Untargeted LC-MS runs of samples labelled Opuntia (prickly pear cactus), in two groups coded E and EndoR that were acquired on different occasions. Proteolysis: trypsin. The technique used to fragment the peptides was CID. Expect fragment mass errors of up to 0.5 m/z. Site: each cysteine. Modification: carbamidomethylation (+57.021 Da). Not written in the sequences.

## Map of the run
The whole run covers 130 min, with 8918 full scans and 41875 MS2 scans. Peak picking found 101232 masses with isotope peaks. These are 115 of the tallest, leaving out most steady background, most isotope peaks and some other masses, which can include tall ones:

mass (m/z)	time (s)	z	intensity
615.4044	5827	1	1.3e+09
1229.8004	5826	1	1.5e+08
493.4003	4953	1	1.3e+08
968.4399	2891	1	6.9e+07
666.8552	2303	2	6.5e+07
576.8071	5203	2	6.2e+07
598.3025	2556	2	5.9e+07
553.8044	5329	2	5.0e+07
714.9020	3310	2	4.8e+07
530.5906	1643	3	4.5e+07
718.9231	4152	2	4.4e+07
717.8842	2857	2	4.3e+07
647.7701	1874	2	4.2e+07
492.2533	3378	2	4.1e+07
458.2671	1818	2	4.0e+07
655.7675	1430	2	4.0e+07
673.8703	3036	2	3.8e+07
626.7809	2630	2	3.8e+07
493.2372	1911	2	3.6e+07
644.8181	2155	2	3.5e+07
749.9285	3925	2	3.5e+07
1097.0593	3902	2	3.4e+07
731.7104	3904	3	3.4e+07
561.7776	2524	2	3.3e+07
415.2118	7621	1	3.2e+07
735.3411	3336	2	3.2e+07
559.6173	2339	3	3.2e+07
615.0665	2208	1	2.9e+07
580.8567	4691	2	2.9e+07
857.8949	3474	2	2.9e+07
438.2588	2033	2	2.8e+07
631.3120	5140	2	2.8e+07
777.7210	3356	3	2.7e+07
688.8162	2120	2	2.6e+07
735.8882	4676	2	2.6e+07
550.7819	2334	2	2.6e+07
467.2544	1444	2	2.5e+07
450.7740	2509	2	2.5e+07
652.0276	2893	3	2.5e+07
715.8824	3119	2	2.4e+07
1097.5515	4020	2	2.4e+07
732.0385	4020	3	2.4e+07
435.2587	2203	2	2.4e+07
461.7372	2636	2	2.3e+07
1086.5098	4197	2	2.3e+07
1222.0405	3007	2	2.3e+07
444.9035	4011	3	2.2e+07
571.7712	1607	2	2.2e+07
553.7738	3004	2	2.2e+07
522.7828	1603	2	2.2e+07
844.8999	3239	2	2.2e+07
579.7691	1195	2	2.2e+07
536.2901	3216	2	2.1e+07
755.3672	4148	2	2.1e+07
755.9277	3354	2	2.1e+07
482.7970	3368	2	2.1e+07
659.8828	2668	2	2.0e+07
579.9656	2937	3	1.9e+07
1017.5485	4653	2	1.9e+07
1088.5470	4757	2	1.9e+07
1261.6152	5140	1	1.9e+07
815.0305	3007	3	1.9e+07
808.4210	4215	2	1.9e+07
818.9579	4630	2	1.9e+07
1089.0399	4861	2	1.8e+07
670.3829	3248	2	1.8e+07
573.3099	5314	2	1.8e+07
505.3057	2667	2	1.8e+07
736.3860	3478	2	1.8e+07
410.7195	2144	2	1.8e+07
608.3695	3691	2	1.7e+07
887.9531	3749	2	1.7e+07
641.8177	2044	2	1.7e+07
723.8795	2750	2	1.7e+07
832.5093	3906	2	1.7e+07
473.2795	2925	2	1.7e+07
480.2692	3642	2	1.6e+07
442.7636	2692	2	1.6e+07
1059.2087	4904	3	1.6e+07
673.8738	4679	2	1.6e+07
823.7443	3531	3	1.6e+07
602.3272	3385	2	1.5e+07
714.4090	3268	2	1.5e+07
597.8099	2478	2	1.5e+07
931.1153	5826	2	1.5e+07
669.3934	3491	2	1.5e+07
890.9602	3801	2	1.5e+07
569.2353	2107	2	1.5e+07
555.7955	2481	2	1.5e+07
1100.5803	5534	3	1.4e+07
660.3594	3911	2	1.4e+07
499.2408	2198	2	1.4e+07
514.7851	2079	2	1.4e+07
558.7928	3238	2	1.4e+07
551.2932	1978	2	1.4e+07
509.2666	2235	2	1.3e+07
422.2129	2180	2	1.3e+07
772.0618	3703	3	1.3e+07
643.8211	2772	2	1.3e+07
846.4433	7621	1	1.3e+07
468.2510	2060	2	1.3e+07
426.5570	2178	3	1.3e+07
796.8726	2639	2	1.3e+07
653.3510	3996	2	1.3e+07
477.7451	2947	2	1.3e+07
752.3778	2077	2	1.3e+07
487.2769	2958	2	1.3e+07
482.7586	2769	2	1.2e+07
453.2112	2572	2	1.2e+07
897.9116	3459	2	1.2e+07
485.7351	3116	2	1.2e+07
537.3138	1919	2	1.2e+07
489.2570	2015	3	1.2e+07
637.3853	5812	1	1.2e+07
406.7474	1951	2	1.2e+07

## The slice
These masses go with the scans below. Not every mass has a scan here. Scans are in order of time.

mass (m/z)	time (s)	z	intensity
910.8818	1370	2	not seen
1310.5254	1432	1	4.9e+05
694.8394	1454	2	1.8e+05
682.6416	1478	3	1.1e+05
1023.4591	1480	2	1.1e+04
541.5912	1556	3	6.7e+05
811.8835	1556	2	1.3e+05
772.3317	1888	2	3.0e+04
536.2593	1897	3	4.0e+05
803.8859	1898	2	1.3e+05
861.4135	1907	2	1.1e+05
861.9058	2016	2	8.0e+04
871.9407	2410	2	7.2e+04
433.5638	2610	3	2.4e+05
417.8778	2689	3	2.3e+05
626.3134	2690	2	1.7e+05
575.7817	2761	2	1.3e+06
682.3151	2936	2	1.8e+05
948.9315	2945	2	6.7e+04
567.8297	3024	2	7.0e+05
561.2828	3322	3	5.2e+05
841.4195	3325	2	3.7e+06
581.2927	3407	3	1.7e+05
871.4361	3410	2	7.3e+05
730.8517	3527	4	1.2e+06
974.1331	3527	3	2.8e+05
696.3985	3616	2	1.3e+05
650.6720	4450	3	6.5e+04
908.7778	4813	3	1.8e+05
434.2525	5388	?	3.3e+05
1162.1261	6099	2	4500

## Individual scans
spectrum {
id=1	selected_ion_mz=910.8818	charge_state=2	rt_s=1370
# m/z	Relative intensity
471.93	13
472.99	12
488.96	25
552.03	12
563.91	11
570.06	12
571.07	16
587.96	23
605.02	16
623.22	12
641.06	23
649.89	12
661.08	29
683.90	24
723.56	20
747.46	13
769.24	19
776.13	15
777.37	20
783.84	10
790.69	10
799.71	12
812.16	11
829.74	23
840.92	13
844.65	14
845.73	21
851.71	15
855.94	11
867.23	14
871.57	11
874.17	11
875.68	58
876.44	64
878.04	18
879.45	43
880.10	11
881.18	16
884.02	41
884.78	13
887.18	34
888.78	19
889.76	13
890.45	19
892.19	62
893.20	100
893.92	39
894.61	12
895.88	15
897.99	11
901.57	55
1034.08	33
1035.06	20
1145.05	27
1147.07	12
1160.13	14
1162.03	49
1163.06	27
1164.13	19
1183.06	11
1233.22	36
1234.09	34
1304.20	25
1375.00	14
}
Peptide matches:
1) SGTAEAAAQEEDGDENAR (confidence 0.90)
Ions assigned: 488.96 is y4; 661.08 is y6; 776.13 is y7; 1034.08 is y9; 1162.03 is y10; 1233.22 is y11; 1304.20 is y12; 867.23 is y17^2; 587.96 is b7; 1160.13 is b12; 471.93 is y4-17; 570.06 is b7-18; 641.06 is b8-18; 901.57 is precursor-18^2; 1035.06 is y9 iso1; 1163.06 is y10 iso1; 1234.09 is y11 iso1

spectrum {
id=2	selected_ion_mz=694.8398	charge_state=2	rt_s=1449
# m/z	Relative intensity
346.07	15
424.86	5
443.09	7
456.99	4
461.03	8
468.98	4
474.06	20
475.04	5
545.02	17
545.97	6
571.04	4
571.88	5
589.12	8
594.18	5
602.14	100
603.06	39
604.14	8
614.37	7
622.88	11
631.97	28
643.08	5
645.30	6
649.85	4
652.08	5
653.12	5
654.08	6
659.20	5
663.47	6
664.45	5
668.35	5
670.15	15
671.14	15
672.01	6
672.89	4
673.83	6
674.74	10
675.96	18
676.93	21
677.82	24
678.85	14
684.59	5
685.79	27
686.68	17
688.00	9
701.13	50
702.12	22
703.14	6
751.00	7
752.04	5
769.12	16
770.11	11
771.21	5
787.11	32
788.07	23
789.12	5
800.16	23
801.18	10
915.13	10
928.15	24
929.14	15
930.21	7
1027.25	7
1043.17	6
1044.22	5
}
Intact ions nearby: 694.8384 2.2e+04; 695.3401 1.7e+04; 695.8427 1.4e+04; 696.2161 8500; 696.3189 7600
Peptide matches:
1) GSGCVQVVGAQGNR (confidence 0.99)
Ions assigned: 346.07 is y3; 474.06 is y4; 545.02 is y5; 602.14 is y6; 701.13 is y7; 800.16 is y8; 928.15 is y9; 1027.25 is y10; 622.88 is y12^2; 461.03 is b5; 589.12 is b6; 688.00 is b7; 787.11 is b8; 915.13 is b10; 1043.17 is b11; 456.99 is y4-17; 443.09 is b5-18; 571.04 is b6-18; 571.88 is b6-17; 670.15 is b7-18; 671.14 is b7-17; 769.12 is b8-18; 685.79 is precursor-18^2; 475.04 is y4 iso1; 545.97 is y5 iso1; 603.06 is y6 iso1; 672.01 is b7-17 iso1; 702.12 is y7 iso1; 801.18 is y8 iso1; 929.14 is y9 iso1; 1044.22 is b11 iso1

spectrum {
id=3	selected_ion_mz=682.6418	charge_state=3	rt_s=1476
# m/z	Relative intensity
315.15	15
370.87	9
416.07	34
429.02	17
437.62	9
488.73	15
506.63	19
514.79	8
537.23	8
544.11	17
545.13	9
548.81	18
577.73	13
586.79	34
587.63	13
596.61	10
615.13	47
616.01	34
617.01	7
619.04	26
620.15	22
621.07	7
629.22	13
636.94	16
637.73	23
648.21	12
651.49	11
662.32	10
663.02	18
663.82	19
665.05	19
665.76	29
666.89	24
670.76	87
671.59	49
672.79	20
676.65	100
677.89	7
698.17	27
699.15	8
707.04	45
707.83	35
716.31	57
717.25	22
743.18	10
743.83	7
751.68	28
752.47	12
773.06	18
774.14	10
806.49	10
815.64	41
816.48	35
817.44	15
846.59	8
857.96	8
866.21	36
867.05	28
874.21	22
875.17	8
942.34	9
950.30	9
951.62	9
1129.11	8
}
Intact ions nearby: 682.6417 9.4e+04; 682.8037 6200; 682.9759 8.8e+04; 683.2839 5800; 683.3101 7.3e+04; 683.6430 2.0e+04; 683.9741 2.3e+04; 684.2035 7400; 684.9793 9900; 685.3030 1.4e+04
Peptide matches:
1) GGEHEM[Oxidation]EVDTATSAAQTPAK (confidence 0.90)
Ions assigned: 315.15 is y3; 416.07 is y4; 544.11 is y5; 615.13 is y6; 773.06 is y8; 874.21 is y9; 437.62 is y9^2; 586.79 is b11^2; 716.31 is b14^2; 751.68 is b15^2; 815.64 is b16^2; 866.21 is b17^2; 950.30 is b19^2; 514.79 is y11-18^2; 577.73 is b11-18^2; 676.65 is precursor-18^3; 774.14 is y8 iso1; 875.17 is y9 iso1

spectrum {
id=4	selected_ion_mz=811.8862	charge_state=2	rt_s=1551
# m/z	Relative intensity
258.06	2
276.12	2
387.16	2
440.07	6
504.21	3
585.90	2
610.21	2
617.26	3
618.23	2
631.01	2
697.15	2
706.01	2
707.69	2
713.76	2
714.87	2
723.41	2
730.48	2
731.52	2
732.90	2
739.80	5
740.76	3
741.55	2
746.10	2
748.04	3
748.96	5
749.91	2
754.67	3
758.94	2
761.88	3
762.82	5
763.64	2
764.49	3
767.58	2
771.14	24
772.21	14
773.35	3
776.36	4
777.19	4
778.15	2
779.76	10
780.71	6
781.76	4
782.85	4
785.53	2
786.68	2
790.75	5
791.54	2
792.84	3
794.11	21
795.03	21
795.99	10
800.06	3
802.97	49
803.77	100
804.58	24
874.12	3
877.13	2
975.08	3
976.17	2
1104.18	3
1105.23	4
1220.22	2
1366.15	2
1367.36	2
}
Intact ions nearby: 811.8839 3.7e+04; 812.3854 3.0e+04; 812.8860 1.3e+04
Peptide matches:
1) QKM[Oxidation]DETGAELVEEK (confidence 0.98)
Ions assigned: 617.26 is y5; 746.10 is y6; 874.12 is y8; 975.08 is y9; 1104.18 is y10; 748.96 is b6; 877.13 is b8; 800.06 is y7-17; 631.01 is b5-17; 802.97 is precursor-18^2; 803.77 is precursor-17^2; 749.91 is b6 iso1; 976.17 is y9 iso1

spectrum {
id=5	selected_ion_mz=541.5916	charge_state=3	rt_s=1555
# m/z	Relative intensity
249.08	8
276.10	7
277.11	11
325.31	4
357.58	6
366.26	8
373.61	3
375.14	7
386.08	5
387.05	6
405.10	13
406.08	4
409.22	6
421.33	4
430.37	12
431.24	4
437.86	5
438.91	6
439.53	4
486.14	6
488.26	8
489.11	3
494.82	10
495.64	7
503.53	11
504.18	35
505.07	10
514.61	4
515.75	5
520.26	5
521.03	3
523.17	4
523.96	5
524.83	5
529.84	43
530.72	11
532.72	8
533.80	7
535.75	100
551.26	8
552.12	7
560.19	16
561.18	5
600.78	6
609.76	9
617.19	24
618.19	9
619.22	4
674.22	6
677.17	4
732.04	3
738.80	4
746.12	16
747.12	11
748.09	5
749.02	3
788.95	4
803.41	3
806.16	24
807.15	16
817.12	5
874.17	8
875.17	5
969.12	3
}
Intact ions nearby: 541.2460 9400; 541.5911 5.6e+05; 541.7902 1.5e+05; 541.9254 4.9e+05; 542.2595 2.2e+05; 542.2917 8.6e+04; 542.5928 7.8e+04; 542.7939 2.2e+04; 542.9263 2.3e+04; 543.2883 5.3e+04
The same neutral mass as scan 4, in a different charge state and at about the same time. The peaks in common include scan 4's y5, y6 and y8.
Peptide matches:
1) QKM[Oxidation]DETGAELVEEK (confidence 0.99)
Ions assigned: 276.10 is y2; 405.10 is y3; 504.18 is y4; 617.19 is y5; 746.12 is y6; 409.22 is y7^2; 874.17 is y8; 488.26 is y9^2; 806.16 is b7; 503.53 is b9^2; 560.19 is b10^2; 609.76 is b11^2; 674.22 is b12^2; 486.14 is y4-18; 386.08 is b3-18; 494.82 is b9-18^2; 535.75 is precursor-18^3; 406.08 is y3 iso1; 505.07 is y4 iso1; 618.19 is y5 iso1; 807.15 is b7 iso1; 875.17 is y8 iso1

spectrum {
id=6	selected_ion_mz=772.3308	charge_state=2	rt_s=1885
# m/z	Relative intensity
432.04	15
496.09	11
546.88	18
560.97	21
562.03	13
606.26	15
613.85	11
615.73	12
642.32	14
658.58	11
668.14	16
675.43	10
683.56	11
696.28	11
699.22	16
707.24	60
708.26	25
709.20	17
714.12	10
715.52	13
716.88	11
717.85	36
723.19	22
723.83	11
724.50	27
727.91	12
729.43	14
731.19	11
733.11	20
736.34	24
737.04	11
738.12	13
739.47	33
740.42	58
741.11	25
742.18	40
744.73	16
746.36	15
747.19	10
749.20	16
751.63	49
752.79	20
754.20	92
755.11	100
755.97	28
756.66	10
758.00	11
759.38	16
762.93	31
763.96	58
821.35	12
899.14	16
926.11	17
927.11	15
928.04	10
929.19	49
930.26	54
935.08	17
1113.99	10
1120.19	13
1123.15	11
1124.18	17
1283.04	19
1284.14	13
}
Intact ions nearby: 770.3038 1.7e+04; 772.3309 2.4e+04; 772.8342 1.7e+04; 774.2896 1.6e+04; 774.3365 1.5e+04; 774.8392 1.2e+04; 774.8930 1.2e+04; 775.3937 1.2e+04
Peptide matches:
1) LM[Oxidation]CTSDICTAAER (confidence 0.90)
Ions assigned: 707.24 is y6; 935.08 is y8; 1123.15 is y10; 642.32 is y11^2; 762.93 is precursor-18^2; 763.96 is precursor-17^2; 708.26 is y6 iso1

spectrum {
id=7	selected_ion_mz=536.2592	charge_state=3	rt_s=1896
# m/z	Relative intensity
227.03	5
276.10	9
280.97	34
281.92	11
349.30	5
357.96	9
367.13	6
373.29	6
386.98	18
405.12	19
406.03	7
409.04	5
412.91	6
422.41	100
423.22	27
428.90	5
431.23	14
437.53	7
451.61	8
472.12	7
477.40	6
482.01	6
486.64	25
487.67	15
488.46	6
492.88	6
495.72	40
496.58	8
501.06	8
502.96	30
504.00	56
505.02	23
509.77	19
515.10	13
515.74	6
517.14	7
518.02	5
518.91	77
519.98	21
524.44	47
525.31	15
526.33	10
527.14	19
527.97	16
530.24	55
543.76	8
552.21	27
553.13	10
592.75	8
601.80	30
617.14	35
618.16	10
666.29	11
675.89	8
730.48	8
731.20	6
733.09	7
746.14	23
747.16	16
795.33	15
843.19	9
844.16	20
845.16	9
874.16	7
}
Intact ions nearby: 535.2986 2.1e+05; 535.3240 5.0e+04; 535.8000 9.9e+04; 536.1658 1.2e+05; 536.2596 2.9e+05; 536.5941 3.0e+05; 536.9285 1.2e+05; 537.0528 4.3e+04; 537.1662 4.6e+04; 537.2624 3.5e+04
Against scan 5, the neutral mass is about 16.00 Da lighter. Recurring here: that scan's y2, y3, y4, y5, y6, y7^2 and y8. Shifted by that mass, divided by the ion's charge: scan 5's b9^2 to 495.72, b10^2 to 552.21, b11^2 to 601.80, b12^2 to 666.29.
Peptide matches:
1) QKMDETGAELVEEK (confidence 0.99)
Ions assigned: 276.10 is y2; 405.12 is y3; 504.00 is y4; 617.14 is y5; 746.14 is y6; 409.04 is y7^2; 874.16 is y8; 437.53 is y8^2; 675.89 is y12^2; 502.96 is b4; 733.09 is b6; 367.13 is b6^2; 431.23 is b8^2; 495.72 is b9^2; 552.21 is b10^2; 601.80 is b11^2; 666.29 is b12^2; 843.19 is b8-18; 486.64 is b9-18^2; 530.24 is precursor-18^3; 406.03 is y3 iso1; 505.02 is y4 iso1; 618.16 is y5 iso1

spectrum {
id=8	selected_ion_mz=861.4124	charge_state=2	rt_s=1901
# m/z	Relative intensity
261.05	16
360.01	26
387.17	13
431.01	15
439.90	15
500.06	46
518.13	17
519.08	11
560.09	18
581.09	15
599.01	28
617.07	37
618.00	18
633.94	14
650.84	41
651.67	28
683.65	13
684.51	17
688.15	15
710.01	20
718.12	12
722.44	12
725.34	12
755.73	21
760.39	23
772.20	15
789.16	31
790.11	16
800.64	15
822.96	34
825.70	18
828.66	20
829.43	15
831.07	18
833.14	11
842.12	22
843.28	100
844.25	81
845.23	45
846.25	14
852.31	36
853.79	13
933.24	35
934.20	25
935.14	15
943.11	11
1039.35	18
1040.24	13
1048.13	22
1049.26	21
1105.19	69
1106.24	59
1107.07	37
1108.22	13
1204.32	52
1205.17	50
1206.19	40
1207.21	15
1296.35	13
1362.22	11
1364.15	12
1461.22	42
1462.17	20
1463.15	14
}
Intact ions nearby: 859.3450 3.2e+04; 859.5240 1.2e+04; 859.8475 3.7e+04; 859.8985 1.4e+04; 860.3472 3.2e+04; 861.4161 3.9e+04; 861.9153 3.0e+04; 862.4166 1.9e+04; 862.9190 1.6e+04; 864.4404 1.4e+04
Peptide matches:
1) DSTTIVGDGSTQEAVNK (confidence 0.99)
Ions assigned: 261.05 is y2; 360.01 is y3; 431.01 is y4; 560.09 is y5; 688.15 is y6; 933.24 is y9; 1048.13 is y10; 1105.19 is y11; 1204.32 is y12; 760.39 is y15^2; 518.13 is b5; 617.07 is b6; 772.20 is y7-17; 500.06 is b5-18; 599.01 is b6-18; 789.16 is y7 or b8; 852.31 is precursor-18^2; 618.00 is b6 iso1; 934.20 is y9 iso1; 1106.24 is y11 iso1; 1205.17 is y12 iso1

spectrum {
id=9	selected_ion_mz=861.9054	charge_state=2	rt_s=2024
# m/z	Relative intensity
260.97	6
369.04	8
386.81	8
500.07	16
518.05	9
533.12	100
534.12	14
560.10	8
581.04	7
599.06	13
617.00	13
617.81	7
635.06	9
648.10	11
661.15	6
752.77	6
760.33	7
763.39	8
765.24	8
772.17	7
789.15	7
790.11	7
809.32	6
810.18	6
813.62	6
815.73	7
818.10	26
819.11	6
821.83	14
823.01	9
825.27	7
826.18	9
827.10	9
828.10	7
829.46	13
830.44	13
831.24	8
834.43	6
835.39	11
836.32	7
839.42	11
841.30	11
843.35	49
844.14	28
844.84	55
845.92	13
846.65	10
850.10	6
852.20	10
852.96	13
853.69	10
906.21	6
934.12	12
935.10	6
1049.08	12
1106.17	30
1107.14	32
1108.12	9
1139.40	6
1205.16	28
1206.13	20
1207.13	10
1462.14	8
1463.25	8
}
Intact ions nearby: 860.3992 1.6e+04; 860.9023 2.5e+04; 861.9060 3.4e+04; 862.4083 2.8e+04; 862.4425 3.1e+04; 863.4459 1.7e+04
Against scan 8, this peptide measures about 0.99 Da heavier. The peaks in common include that scan's b5, b6, y2 and y5.
Peptide matches:
1) DSTTIVGDGSTQ[Deamidated]EAVNK (confidence 0.60)
2) DSTTIVGDGSTQEAVN[Deamidated]K (confidence 0.30)
Localization is not certain.
Ions assigned for the leading candidate: 260.97 is y2; 560.10 is y5; 934.12 is y9; 1049.08 is y10; 1106.17 is y11; 1205.16 is y12; 518.05 is b5; 617.00 is b6; 789.15 is b8; 772.17 is y7-18; 386.81 is b4-18; 500.07 is b5-18; 599.06 is b6-18; 818.10 is a9; 935.10 is y9 iso1; 1206.13 is y12 iso1

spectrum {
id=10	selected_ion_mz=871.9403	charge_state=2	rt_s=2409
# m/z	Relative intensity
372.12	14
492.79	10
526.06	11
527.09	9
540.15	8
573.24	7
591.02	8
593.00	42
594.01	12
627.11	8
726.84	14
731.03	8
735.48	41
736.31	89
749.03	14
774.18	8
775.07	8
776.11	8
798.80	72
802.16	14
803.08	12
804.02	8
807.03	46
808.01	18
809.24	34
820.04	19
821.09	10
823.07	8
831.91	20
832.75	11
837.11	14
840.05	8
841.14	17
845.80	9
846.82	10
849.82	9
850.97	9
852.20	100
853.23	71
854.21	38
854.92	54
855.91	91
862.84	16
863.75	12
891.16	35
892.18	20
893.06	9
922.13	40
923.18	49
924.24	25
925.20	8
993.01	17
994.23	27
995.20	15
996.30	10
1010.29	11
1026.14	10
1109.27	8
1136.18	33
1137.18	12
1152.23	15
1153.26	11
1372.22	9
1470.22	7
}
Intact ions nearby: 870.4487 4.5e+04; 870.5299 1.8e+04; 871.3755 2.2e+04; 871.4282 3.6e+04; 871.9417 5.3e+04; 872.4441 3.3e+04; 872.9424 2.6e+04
Peptide matches:
1) GTDFAVSAAAPQSPAPAGK (confidence 0.90)
Ions assigned: 540.15 is y6; 627.11 is y7; 852.20 is y9; 923.18 is y10; 994.23 is y11; 1152.23 is y13; 735.48 is y16^2; 591.02 is b6; 749.03 is b8; 820.04 is b9; 891.16 is b10; 731.03 is b8-18; 802.16 is b9-18; 862.84 is precursor-18^2; 821.09 is b9 iso1; 853.23 is y9 iso1; 892.18 is b10 iso1; 924.24 is y10 iso1; 995.20 is y11 iso1; 1153.26 is y13 iso1

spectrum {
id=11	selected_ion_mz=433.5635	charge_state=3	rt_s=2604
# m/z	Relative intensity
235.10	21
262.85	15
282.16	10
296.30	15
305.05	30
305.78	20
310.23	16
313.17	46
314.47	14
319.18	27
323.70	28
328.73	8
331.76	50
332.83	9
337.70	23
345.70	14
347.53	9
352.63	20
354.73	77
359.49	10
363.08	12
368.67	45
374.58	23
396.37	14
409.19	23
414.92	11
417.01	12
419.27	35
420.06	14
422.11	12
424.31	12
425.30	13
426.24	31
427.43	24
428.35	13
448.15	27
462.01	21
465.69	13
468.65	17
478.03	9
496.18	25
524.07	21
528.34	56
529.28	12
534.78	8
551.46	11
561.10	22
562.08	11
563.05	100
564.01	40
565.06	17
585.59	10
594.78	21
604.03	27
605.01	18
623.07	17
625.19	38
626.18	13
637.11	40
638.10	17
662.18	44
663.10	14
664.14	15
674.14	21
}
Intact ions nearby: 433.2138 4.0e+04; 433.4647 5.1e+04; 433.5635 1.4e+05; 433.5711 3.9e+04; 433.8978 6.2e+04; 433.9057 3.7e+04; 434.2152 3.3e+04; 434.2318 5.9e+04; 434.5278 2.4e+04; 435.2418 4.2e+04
Peptide matches:
1) LGHDTLVDGMLK (confidence 0.70)
2) LGHDTIVDGMLK (confidence 0.25)
Leucine and isoleucine cannot be told apart here.
Ions assigned for the leading candidate: 448.15 is y4; 563.05 is y5; 662.18 is y6; 331.76 is y6^2; 524.07 is b5; 637.11 is b6; 319.18 is b6^2; 368.67 is b7^2; 426.24 is b8^2; 496.18 is y9^2 or a5; 564.01 is y5 iso1; 638.10 is b6 iso1; 663.10 is y6 iso1

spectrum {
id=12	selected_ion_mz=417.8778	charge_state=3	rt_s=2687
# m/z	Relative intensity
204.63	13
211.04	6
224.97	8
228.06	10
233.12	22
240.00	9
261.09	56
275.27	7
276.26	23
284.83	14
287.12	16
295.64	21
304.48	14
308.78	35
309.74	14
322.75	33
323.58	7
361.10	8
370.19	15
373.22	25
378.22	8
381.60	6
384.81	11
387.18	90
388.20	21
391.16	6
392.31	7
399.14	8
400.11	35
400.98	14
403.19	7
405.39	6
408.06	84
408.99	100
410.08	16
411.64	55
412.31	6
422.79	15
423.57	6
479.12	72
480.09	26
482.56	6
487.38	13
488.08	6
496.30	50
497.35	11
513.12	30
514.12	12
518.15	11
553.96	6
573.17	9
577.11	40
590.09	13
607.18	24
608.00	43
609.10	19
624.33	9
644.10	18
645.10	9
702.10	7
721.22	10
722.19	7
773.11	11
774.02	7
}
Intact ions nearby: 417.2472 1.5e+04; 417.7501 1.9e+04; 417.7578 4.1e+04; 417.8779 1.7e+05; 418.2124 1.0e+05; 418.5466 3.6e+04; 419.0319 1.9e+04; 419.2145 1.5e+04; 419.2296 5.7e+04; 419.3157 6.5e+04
Peptide matches:
1) YHVLMEAFGGK (confidence 0.99)
Ions assigned: 261.09 is y3; 408.06 is y4; 204.63 is y4^2; 479.12 is y5; 240.00 is y5^2; 304.48 is y6^2; 370.19 is y7^2; 400.11 is b3; 513.12 is b4; 644.10 is b5; 322.75 is b5^2; 387.18 is b6^2; 422.79 is b7^2; 496.30 is b8^2; 378.22 is b6-18^2; 480.09 is y5 iso1; 514.12 is b4 iso1; 645.10 is b5 iso1

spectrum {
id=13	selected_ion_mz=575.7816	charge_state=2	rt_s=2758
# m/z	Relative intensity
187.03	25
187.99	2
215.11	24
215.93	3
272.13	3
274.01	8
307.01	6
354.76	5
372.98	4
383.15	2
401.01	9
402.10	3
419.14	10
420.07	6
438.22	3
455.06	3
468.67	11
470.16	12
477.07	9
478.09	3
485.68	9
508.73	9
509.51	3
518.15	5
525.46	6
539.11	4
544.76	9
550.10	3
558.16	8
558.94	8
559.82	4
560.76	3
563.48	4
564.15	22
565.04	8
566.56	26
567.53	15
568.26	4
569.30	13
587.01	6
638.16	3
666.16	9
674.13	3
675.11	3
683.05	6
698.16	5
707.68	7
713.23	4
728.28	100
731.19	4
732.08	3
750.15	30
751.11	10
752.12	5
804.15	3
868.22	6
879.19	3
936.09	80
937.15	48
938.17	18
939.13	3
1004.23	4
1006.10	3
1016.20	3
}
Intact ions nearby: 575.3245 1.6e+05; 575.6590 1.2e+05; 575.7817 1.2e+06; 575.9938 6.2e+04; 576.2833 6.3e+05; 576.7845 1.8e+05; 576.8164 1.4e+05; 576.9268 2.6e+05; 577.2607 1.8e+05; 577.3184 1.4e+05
Peptide matches:
1) TLGEWSGLCK (confidence 0.99)
Ions assigned: 307.01 is y2; 420.07 is y3; 477.07 is y4; 564.15 is y5; 750.15 is y6; 879.19 is y7; 936.09 is y8; 468.67 is y8^2; 215.11 is b2; 272.13 is b3; 401.01 is b4; 587.01 is b5; 674.13 is b6; 731.19 is b7; 1004.23 is b9; 383.15 is b4-18; 713.23 is b7-18; 187.03 is a2; 372.98 is a4; 566.56 is precursor-18^2; 478.09 is y4 iso1; 565.04 is y5 iso1; 751.11 is y6 iso1; 937.15 is y8 iso1

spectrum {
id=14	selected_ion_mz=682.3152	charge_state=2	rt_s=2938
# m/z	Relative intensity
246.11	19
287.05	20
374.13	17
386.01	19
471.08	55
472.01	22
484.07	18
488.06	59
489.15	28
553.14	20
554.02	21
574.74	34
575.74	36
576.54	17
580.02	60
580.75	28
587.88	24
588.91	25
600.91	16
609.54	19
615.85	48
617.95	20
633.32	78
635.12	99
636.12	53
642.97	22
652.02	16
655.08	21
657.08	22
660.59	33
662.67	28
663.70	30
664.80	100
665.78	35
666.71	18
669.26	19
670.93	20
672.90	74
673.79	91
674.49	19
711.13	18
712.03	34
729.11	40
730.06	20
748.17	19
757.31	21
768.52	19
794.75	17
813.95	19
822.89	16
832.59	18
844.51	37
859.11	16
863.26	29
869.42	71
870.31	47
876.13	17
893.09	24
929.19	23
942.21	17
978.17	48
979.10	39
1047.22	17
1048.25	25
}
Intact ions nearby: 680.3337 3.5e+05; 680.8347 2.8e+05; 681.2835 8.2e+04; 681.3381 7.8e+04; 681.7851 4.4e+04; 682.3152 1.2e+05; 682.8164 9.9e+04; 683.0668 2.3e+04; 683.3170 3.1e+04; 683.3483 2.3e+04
Peptide matches:
1) GNDVDDIFNQAR (confidence 0.99)
Ions assigned: 246.11 is y2; 374.13 is y3; 488.06 is y4; 635.12 is y5; 748.17 is y6; 863.26 is y7; 978.17 is y8; 287.05 is b3; 386.01 is b4; 729.11 is b7; 876.13 is b8; 484.07 is b5-17; 711.13 is b7-18; 859.11 is b8-17; 672.90 is precursor-18^2; 636.12 is y5 iso1; 730.06 is b7 iso1

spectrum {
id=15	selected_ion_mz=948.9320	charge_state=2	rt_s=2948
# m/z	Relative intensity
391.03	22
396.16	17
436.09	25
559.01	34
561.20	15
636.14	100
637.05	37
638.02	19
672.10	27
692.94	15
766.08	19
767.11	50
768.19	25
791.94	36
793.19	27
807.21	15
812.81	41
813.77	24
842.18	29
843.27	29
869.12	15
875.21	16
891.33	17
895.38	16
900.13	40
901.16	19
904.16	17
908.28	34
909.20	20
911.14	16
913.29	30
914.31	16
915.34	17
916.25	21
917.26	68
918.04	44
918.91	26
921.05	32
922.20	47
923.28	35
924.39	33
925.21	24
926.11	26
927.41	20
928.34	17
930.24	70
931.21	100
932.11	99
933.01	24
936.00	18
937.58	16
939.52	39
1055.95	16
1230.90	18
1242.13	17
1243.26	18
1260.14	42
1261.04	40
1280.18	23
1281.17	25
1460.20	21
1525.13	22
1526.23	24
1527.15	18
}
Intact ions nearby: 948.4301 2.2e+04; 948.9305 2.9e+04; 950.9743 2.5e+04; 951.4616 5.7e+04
Peptide matches:
1) DGVVSSADDEEGVSLGTMK at M+1 (confidence 0.65)
Ions assigned: 436.09 is y4; 636.14 is y6; 791.94 is y8; 921.05 is y9; 1280.18 is y12; 812.81 is y16^2; 1260.14 is b13; 1460.20 is b15; 904.16 is y9-17; 1242.13 is b13-18; 939.52 is precursor-18^2; 637.05 is y6 iso1; 1261.04 is b13 iso1

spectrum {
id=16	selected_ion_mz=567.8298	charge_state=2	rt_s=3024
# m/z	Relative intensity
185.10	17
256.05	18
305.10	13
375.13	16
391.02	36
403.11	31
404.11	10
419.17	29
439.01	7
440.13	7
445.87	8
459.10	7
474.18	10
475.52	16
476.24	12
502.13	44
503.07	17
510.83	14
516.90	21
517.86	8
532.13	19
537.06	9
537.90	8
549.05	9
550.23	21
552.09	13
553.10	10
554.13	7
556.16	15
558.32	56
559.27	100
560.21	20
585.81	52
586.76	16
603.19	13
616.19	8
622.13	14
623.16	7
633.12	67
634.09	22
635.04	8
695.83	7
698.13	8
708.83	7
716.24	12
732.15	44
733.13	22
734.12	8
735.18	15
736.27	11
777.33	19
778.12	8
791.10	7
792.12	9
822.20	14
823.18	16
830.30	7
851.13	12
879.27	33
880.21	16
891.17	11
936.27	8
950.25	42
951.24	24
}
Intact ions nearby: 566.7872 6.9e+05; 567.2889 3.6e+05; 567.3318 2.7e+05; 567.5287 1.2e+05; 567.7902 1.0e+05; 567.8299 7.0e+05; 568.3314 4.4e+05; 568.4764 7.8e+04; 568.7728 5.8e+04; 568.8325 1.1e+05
Peptide matches:
1) ALAFVTLNSAK (confidence 0.99)
Ions assigned: 305.10 is y3; 419.17 is y4; 532.13 is y5; 633.12 is y6; 732.15 is y7; 879.27 is y8; 440.13 is y8^2; 950.25 is y9; 185.10 is b2; 256.05 is b3; 403.11 is b4; 502.13 is b5; 603.19 is b6; 716.24 is b7; 830.30 is b8; 616.19 is y6-17; 698.13 is b7-18; 375.13 is a4; 404.11 is b4 iso1; 503.07 is b5 iso1; 634.09 is y6 iso1; 733.13 is y7 iso1; 880.21 is y8 iso1; 951.24 is y9 iso1

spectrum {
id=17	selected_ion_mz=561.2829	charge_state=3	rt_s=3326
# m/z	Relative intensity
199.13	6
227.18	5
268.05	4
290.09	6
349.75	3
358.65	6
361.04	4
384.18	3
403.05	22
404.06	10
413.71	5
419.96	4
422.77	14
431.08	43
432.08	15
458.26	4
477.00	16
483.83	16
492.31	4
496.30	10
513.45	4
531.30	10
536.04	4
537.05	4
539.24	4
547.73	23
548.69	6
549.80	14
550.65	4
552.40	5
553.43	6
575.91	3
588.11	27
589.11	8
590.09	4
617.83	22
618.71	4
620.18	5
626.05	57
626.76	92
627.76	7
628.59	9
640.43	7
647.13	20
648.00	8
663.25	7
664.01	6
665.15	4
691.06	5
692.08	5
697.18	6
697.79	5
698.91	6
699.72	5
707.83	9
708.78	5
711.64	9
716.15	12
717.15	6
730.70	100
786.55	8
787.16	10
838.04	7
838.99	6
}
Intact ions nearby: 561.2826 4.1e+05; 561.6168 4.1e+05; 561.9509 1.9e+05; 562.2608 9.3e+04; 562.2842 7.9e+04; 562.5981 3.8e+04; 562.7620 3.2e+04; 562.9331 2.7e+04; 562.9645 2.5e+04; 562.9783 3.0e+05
Peptide matches:
1) GPIYPYFQQGQLDR (confidence 0.99)
Ions assigned: 290.09 is y2; 403.05 is y3; 531.30 is y4; 588.11 is y5; 716.15 is y6; 422.77 is y7^2; 496.30 is y8^2; 626.76 is y10^2; 707.83 is y11^2; 268.05 is b3; 431.08 is b4; 691.06 is b6; 483.83 is b8^2; 547.73 is b9^2; 432.08 is b4 iso1; 589.11 is y5 iso1; 717.15 is y6 iso1

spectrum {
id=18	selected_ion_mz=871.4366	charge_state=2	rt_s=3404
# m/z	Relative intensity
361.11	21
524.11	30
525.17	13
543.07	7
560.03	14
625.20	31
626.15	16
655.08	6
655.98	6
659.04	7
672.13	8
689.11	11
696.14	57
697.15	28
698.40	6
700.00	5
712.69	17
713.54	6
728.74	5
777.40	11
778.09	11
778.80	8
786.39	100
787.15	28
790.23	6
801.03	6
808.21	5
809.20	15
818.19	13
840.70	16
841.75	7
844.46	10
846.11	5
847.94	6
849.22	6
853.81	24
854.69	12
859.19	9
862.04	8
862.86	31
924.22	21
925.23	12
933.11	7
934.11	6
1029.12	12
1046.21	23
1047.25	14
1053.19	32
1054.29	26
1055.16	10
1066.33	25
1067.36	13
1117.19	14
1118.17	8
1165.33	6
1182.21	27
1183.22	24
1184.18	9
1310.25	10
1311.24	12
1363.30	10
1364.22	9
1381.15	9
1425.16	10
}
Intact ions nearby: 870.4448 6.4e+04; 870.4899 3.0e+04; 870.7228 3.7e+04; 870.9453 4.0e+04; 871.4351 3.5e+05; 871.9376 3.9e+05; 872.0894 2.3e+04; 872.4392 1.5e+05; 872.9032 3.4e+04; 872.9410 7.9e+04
Peptide matches:
1) AVFNQEEDIATYTIK (confidence 0.99)
Ions assigned: 361.11 is y3; 524.11 is y4; 625.20 is y5; 696.14 is y6; 809.20 is y7; 924.22 is y8; 1053.19 is y9; 1182.21 is y10; 1310.25 is y11; 712.69 is y12^2; 786.39 is y13^2; 560.03 is b5; 689.11 is b6; 818.19 is b7; 933.11 is b8; 1046.21 is b9; 1117.19 is b10; 1165.33 is y10-17; 543.07 is b5-17; 672.13 is b6-17; 801.03 is b7-17; 1029.12 is b9-17; 1363.30 is b12-18; 790.23 is a7; 862.04 is precursor-18^2; 525.17 is y4 iso1; 626.15 is y5 iso1; 697.15 is y6 iso1; 925.23 is y8 iso1; 1047.25 is b9 iso1; 1054.29 is y9 iso1; 1118.17 is b10 iso1; 1183.22 is y10 iso1; 1364.22 is b12-18 iso1

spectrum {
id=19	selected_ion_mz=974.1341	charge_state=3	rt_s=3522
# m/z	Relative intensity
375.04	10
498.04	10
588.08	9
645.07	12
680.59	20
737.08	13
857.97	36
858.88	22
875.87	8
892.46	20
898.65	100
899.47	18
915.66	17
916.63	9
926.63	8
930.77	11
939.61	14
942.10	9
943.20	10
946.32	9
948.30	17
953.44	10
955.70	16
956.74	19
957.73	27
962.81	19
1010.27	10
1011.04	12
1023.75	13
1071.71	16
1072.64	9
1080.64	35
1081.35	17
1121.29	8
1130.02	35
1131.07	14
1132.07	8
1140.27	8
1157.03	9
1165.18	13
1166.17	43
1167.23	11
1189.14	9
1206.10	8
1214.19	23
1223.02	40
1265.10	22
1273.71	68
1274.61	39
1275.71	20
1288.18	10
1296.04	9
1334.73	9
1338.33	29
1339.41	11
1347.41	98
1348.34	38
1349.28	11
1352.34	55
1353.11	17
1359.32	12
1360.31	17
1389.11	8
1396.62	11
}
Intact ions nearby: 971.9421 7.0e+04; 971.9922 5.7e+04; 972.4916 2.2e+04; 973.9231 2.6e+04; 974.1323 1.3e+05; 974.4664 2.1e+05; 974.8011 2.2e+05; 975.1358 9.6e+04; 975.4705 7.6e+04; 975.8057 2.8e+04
Peptide matches:
1) NLFTDAVNTDDKNIGYEGSYDKLEAK (confidence 0.99)
Ions assigned: 953.44 is y8; 680.59 is y12^2; 737.08 is y13^2; 857.97 is y15^2; 915.66 is y16^2; 1023.75 is y18^2; 1080.64 is y19^2; 1130.02 is y20^2; 1223.02 is y22^2; 1273.71 is y23^2; 1347.41 is y24^2; 898.65 is y24^3; 375.04 is b3; 1334.73 is b12; 1352.34 is b24^2

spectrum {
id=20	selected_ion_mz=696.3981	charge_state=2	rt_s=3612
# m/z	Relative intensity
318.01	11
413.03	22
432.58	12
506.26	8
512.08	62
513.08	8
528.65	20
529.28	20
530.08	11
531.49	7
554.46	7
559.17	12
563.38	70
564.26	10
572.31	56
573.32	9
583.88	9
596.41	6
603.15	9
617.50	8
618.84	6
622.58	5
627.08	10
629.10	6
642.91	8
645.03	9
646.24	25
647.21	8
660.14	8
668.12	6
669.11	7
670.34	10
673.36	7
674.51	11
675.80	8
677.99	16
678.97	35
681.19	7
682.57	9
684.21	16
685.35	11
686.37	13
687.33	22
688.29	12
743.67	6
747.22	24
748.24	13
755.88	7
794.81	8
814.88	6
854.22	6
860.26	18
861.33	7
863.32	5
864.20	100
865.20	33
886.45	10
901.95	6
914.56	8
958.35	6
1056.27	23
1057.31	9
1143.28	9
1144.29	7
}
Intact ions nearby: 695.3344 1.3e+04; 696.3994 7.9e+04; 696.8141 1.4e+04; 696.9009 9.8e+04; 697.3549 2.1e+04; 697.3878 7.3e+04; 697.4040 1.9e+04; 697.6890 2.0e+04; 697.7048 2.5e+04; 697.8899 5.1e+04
Peptide matches:
1) FTSPVLTSTGILR (confidence 0.99)
Ions assigned: 559.17 is y5; 646.24 is y6; 747.22 is y7; 860.26 is y8; 528.65 is y10^2; 572.31 is y11^2; 645.03 is b6; 629.10 is y6-17; 563.38 is y11-18^2; 318.01 is b3-18; 627.08 is b6-18; 687.33 is precursor-18^2; 647.21 is y6 iso1; 748.24 is y7 iso1; 861.33 is y8 iso1

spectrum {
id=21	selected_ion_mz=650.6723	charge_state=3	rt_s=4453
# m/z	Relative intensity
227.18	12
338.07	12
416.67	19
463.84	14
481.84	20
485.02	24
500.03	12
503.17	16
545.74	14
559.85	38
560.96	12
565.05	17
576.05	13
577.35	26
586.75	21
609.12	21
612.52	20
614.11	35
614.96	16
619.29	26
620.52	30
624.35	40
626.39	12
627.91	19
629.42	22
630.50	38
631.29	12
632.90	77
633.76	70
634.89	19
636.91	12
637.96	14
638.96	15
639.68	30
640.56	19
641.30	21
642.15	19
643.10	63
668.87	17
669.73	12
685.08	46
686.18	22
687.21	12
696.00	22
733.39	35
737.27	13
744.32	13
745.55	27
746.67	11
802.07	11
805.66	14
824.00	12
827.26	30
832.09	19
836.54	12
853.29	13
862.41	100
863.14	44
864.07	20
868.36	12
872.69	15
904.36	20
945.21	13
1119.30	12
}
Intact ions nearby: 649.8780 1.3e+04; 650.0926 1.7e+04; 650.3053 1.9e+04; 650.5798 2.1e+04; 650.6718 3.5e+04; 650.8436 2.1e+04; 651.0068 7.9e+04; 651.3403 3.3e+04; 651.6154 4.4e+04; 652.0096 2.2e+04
Peptide matches:
1) LLAYVSDKDLFAEFYR (confidence 0.99)
Ions assigned: 338.07 is y2; 485.02 is y3; 614.11 is y4; 685.08 is y5; 832.09 is y6; 416.67 is y6^2; 945.21 is y7; 696.00 is y11^2; 745.55 is y12^2; 827.26 is y13^2; 862.41 is y14^2; 227.18 is b2; 503.17 is b9^2; 559.85 is b10^2; 632.90 is b11^2; 668.87 is b12^2; 733.39 is b13^2; 624.35 is b11-18^2; 614.96 is y4 iso1; 686.18 is y5 iso1

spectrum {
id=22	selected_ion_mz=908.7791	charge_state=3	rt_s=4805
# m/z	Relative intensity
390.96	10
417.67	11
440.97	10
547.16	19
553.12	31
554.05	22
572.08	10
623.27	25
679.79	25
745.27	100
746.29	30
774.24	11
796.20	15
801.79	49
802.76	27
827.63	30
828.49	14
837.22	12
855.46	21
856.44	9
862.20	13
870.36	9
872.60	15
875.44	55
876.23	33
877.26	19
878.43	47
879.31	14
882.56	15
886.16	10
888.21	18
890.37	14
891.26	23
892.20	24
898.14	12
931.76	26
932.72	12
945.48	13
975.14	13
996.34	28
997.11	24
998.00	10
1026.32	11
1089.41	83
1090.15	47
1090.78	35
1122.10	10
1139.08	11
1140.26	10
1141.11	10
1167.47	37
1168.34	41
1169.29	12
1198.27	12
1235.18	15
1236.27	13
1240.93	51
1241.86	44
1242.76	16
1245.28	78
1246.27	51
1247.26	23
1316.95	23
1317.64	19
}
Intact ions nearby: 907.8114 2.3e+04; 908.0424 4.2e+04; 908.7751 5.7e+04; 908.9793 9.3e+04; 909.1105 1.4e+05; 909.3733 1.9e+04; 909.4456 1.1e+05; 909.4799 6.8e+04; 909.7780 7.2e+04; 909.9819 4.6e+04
Peptide matches:
1) NEFGVWEIFLPNNADGSPAIPHGSR (confidence 0.90)
Ions assigned: 553.12 is y5; 745.27 is y15^2; 801.79 is y16^2; 875.44 is y17^2; 1089.41 is y20^2; 1139.08 is y21^2; 1167.47 is y22^2; 1240.93 is y23^2; 547.16 is b5; 862.20 is b7

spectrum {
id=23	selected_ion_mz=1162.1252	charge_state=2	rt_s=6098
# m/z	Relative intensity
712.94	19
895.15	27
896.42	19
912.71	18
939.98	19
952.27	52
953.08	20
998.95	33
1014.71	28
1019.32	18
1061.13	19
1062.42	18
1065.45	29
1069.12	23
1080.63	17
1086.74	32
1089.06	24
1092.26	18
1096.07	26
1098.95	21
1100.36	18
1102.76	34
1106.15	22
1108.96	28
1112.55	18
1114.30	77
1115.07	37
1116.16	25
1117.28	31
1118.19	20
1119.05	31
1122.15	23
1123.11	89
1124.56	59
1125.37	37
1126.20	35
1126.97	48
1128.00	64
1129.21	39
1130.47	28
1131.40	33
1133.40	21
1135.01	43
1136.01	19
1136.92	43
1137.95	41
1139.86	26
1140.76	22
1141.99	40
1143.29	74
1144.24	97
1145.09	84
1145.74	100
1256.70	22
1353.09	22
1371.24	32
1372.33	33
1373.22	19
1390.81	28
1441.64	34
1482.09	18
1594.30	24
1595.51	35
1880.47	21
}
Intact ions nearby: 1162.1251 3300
Peptide matches: no reliable match

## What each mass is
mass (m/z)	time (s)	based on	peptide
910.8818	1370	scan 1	SGTAEAAAQEEDGDENAR
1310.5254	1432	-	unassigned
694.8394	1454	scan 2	GSGCVQVVGAQGNR
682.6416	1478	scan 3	GGEHEM[Oxidation]EVDTATSAAQTPAK
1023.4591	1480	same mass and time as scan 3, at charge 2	GGEHEM[Oxidation]EVDTATSAAQTPAK
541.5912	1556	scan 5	QKM[Oxidation]DETGAELVEEK
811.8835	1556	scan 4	QKM[Oxidation]DETGAELVEEK
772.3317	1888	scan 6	LM[Oxidation]CTSDICTAAER
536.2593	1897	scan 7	QKMDETGAELVEEK
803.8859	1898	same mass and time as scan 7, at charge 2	QKMDETGAELVEEK
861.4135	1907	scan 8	DSTTIVGDGSTQEAVNK
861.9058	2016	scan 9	DSTTIVGDGSTQ[Deamidated]EAVNK (site uncertain)
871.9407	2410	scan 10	GTDFAVSAAAPQSPAPAGK
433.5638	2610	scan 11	LGHDTLVDGMLK (I or L uncertain)
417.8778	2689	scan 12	YHVLMEAFGGK
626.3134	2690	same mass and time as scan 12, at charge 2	YHVLMEAFGGK
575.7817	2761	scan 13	TLGEWSGLCK
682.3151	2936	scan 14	GNDVDDIFNQAR
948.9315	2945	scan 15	DGVVSSADDEEGVSLGTMK at M+1 (uncertain)
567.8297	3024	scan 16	ALAFVTLNSAK
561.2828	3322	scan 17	GPIYPYFQQGQLDR
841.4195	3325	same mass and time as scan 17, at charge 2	GPIYPYFQQGQLDR
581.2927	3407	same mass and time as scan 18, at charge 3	AVFNQEEDIATYTIK
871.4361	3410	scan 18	AVFNQEEDIATYTIK
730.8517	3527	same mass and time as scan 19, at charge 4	NLFTDAVNTDDKNIGYEGSYDKLEAK
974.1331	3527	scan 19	NLFTDAVNTDDKNIGYEGSYDKLEAK
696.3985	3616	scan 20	FTSPVLTSTGILR
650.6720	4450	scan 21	LLAYVSDKDLFAEFYR
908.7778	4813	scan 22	NEFGVWEIFLPNNADGSPAIPHGSR
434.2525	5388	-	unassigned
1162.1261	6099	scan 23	unassigned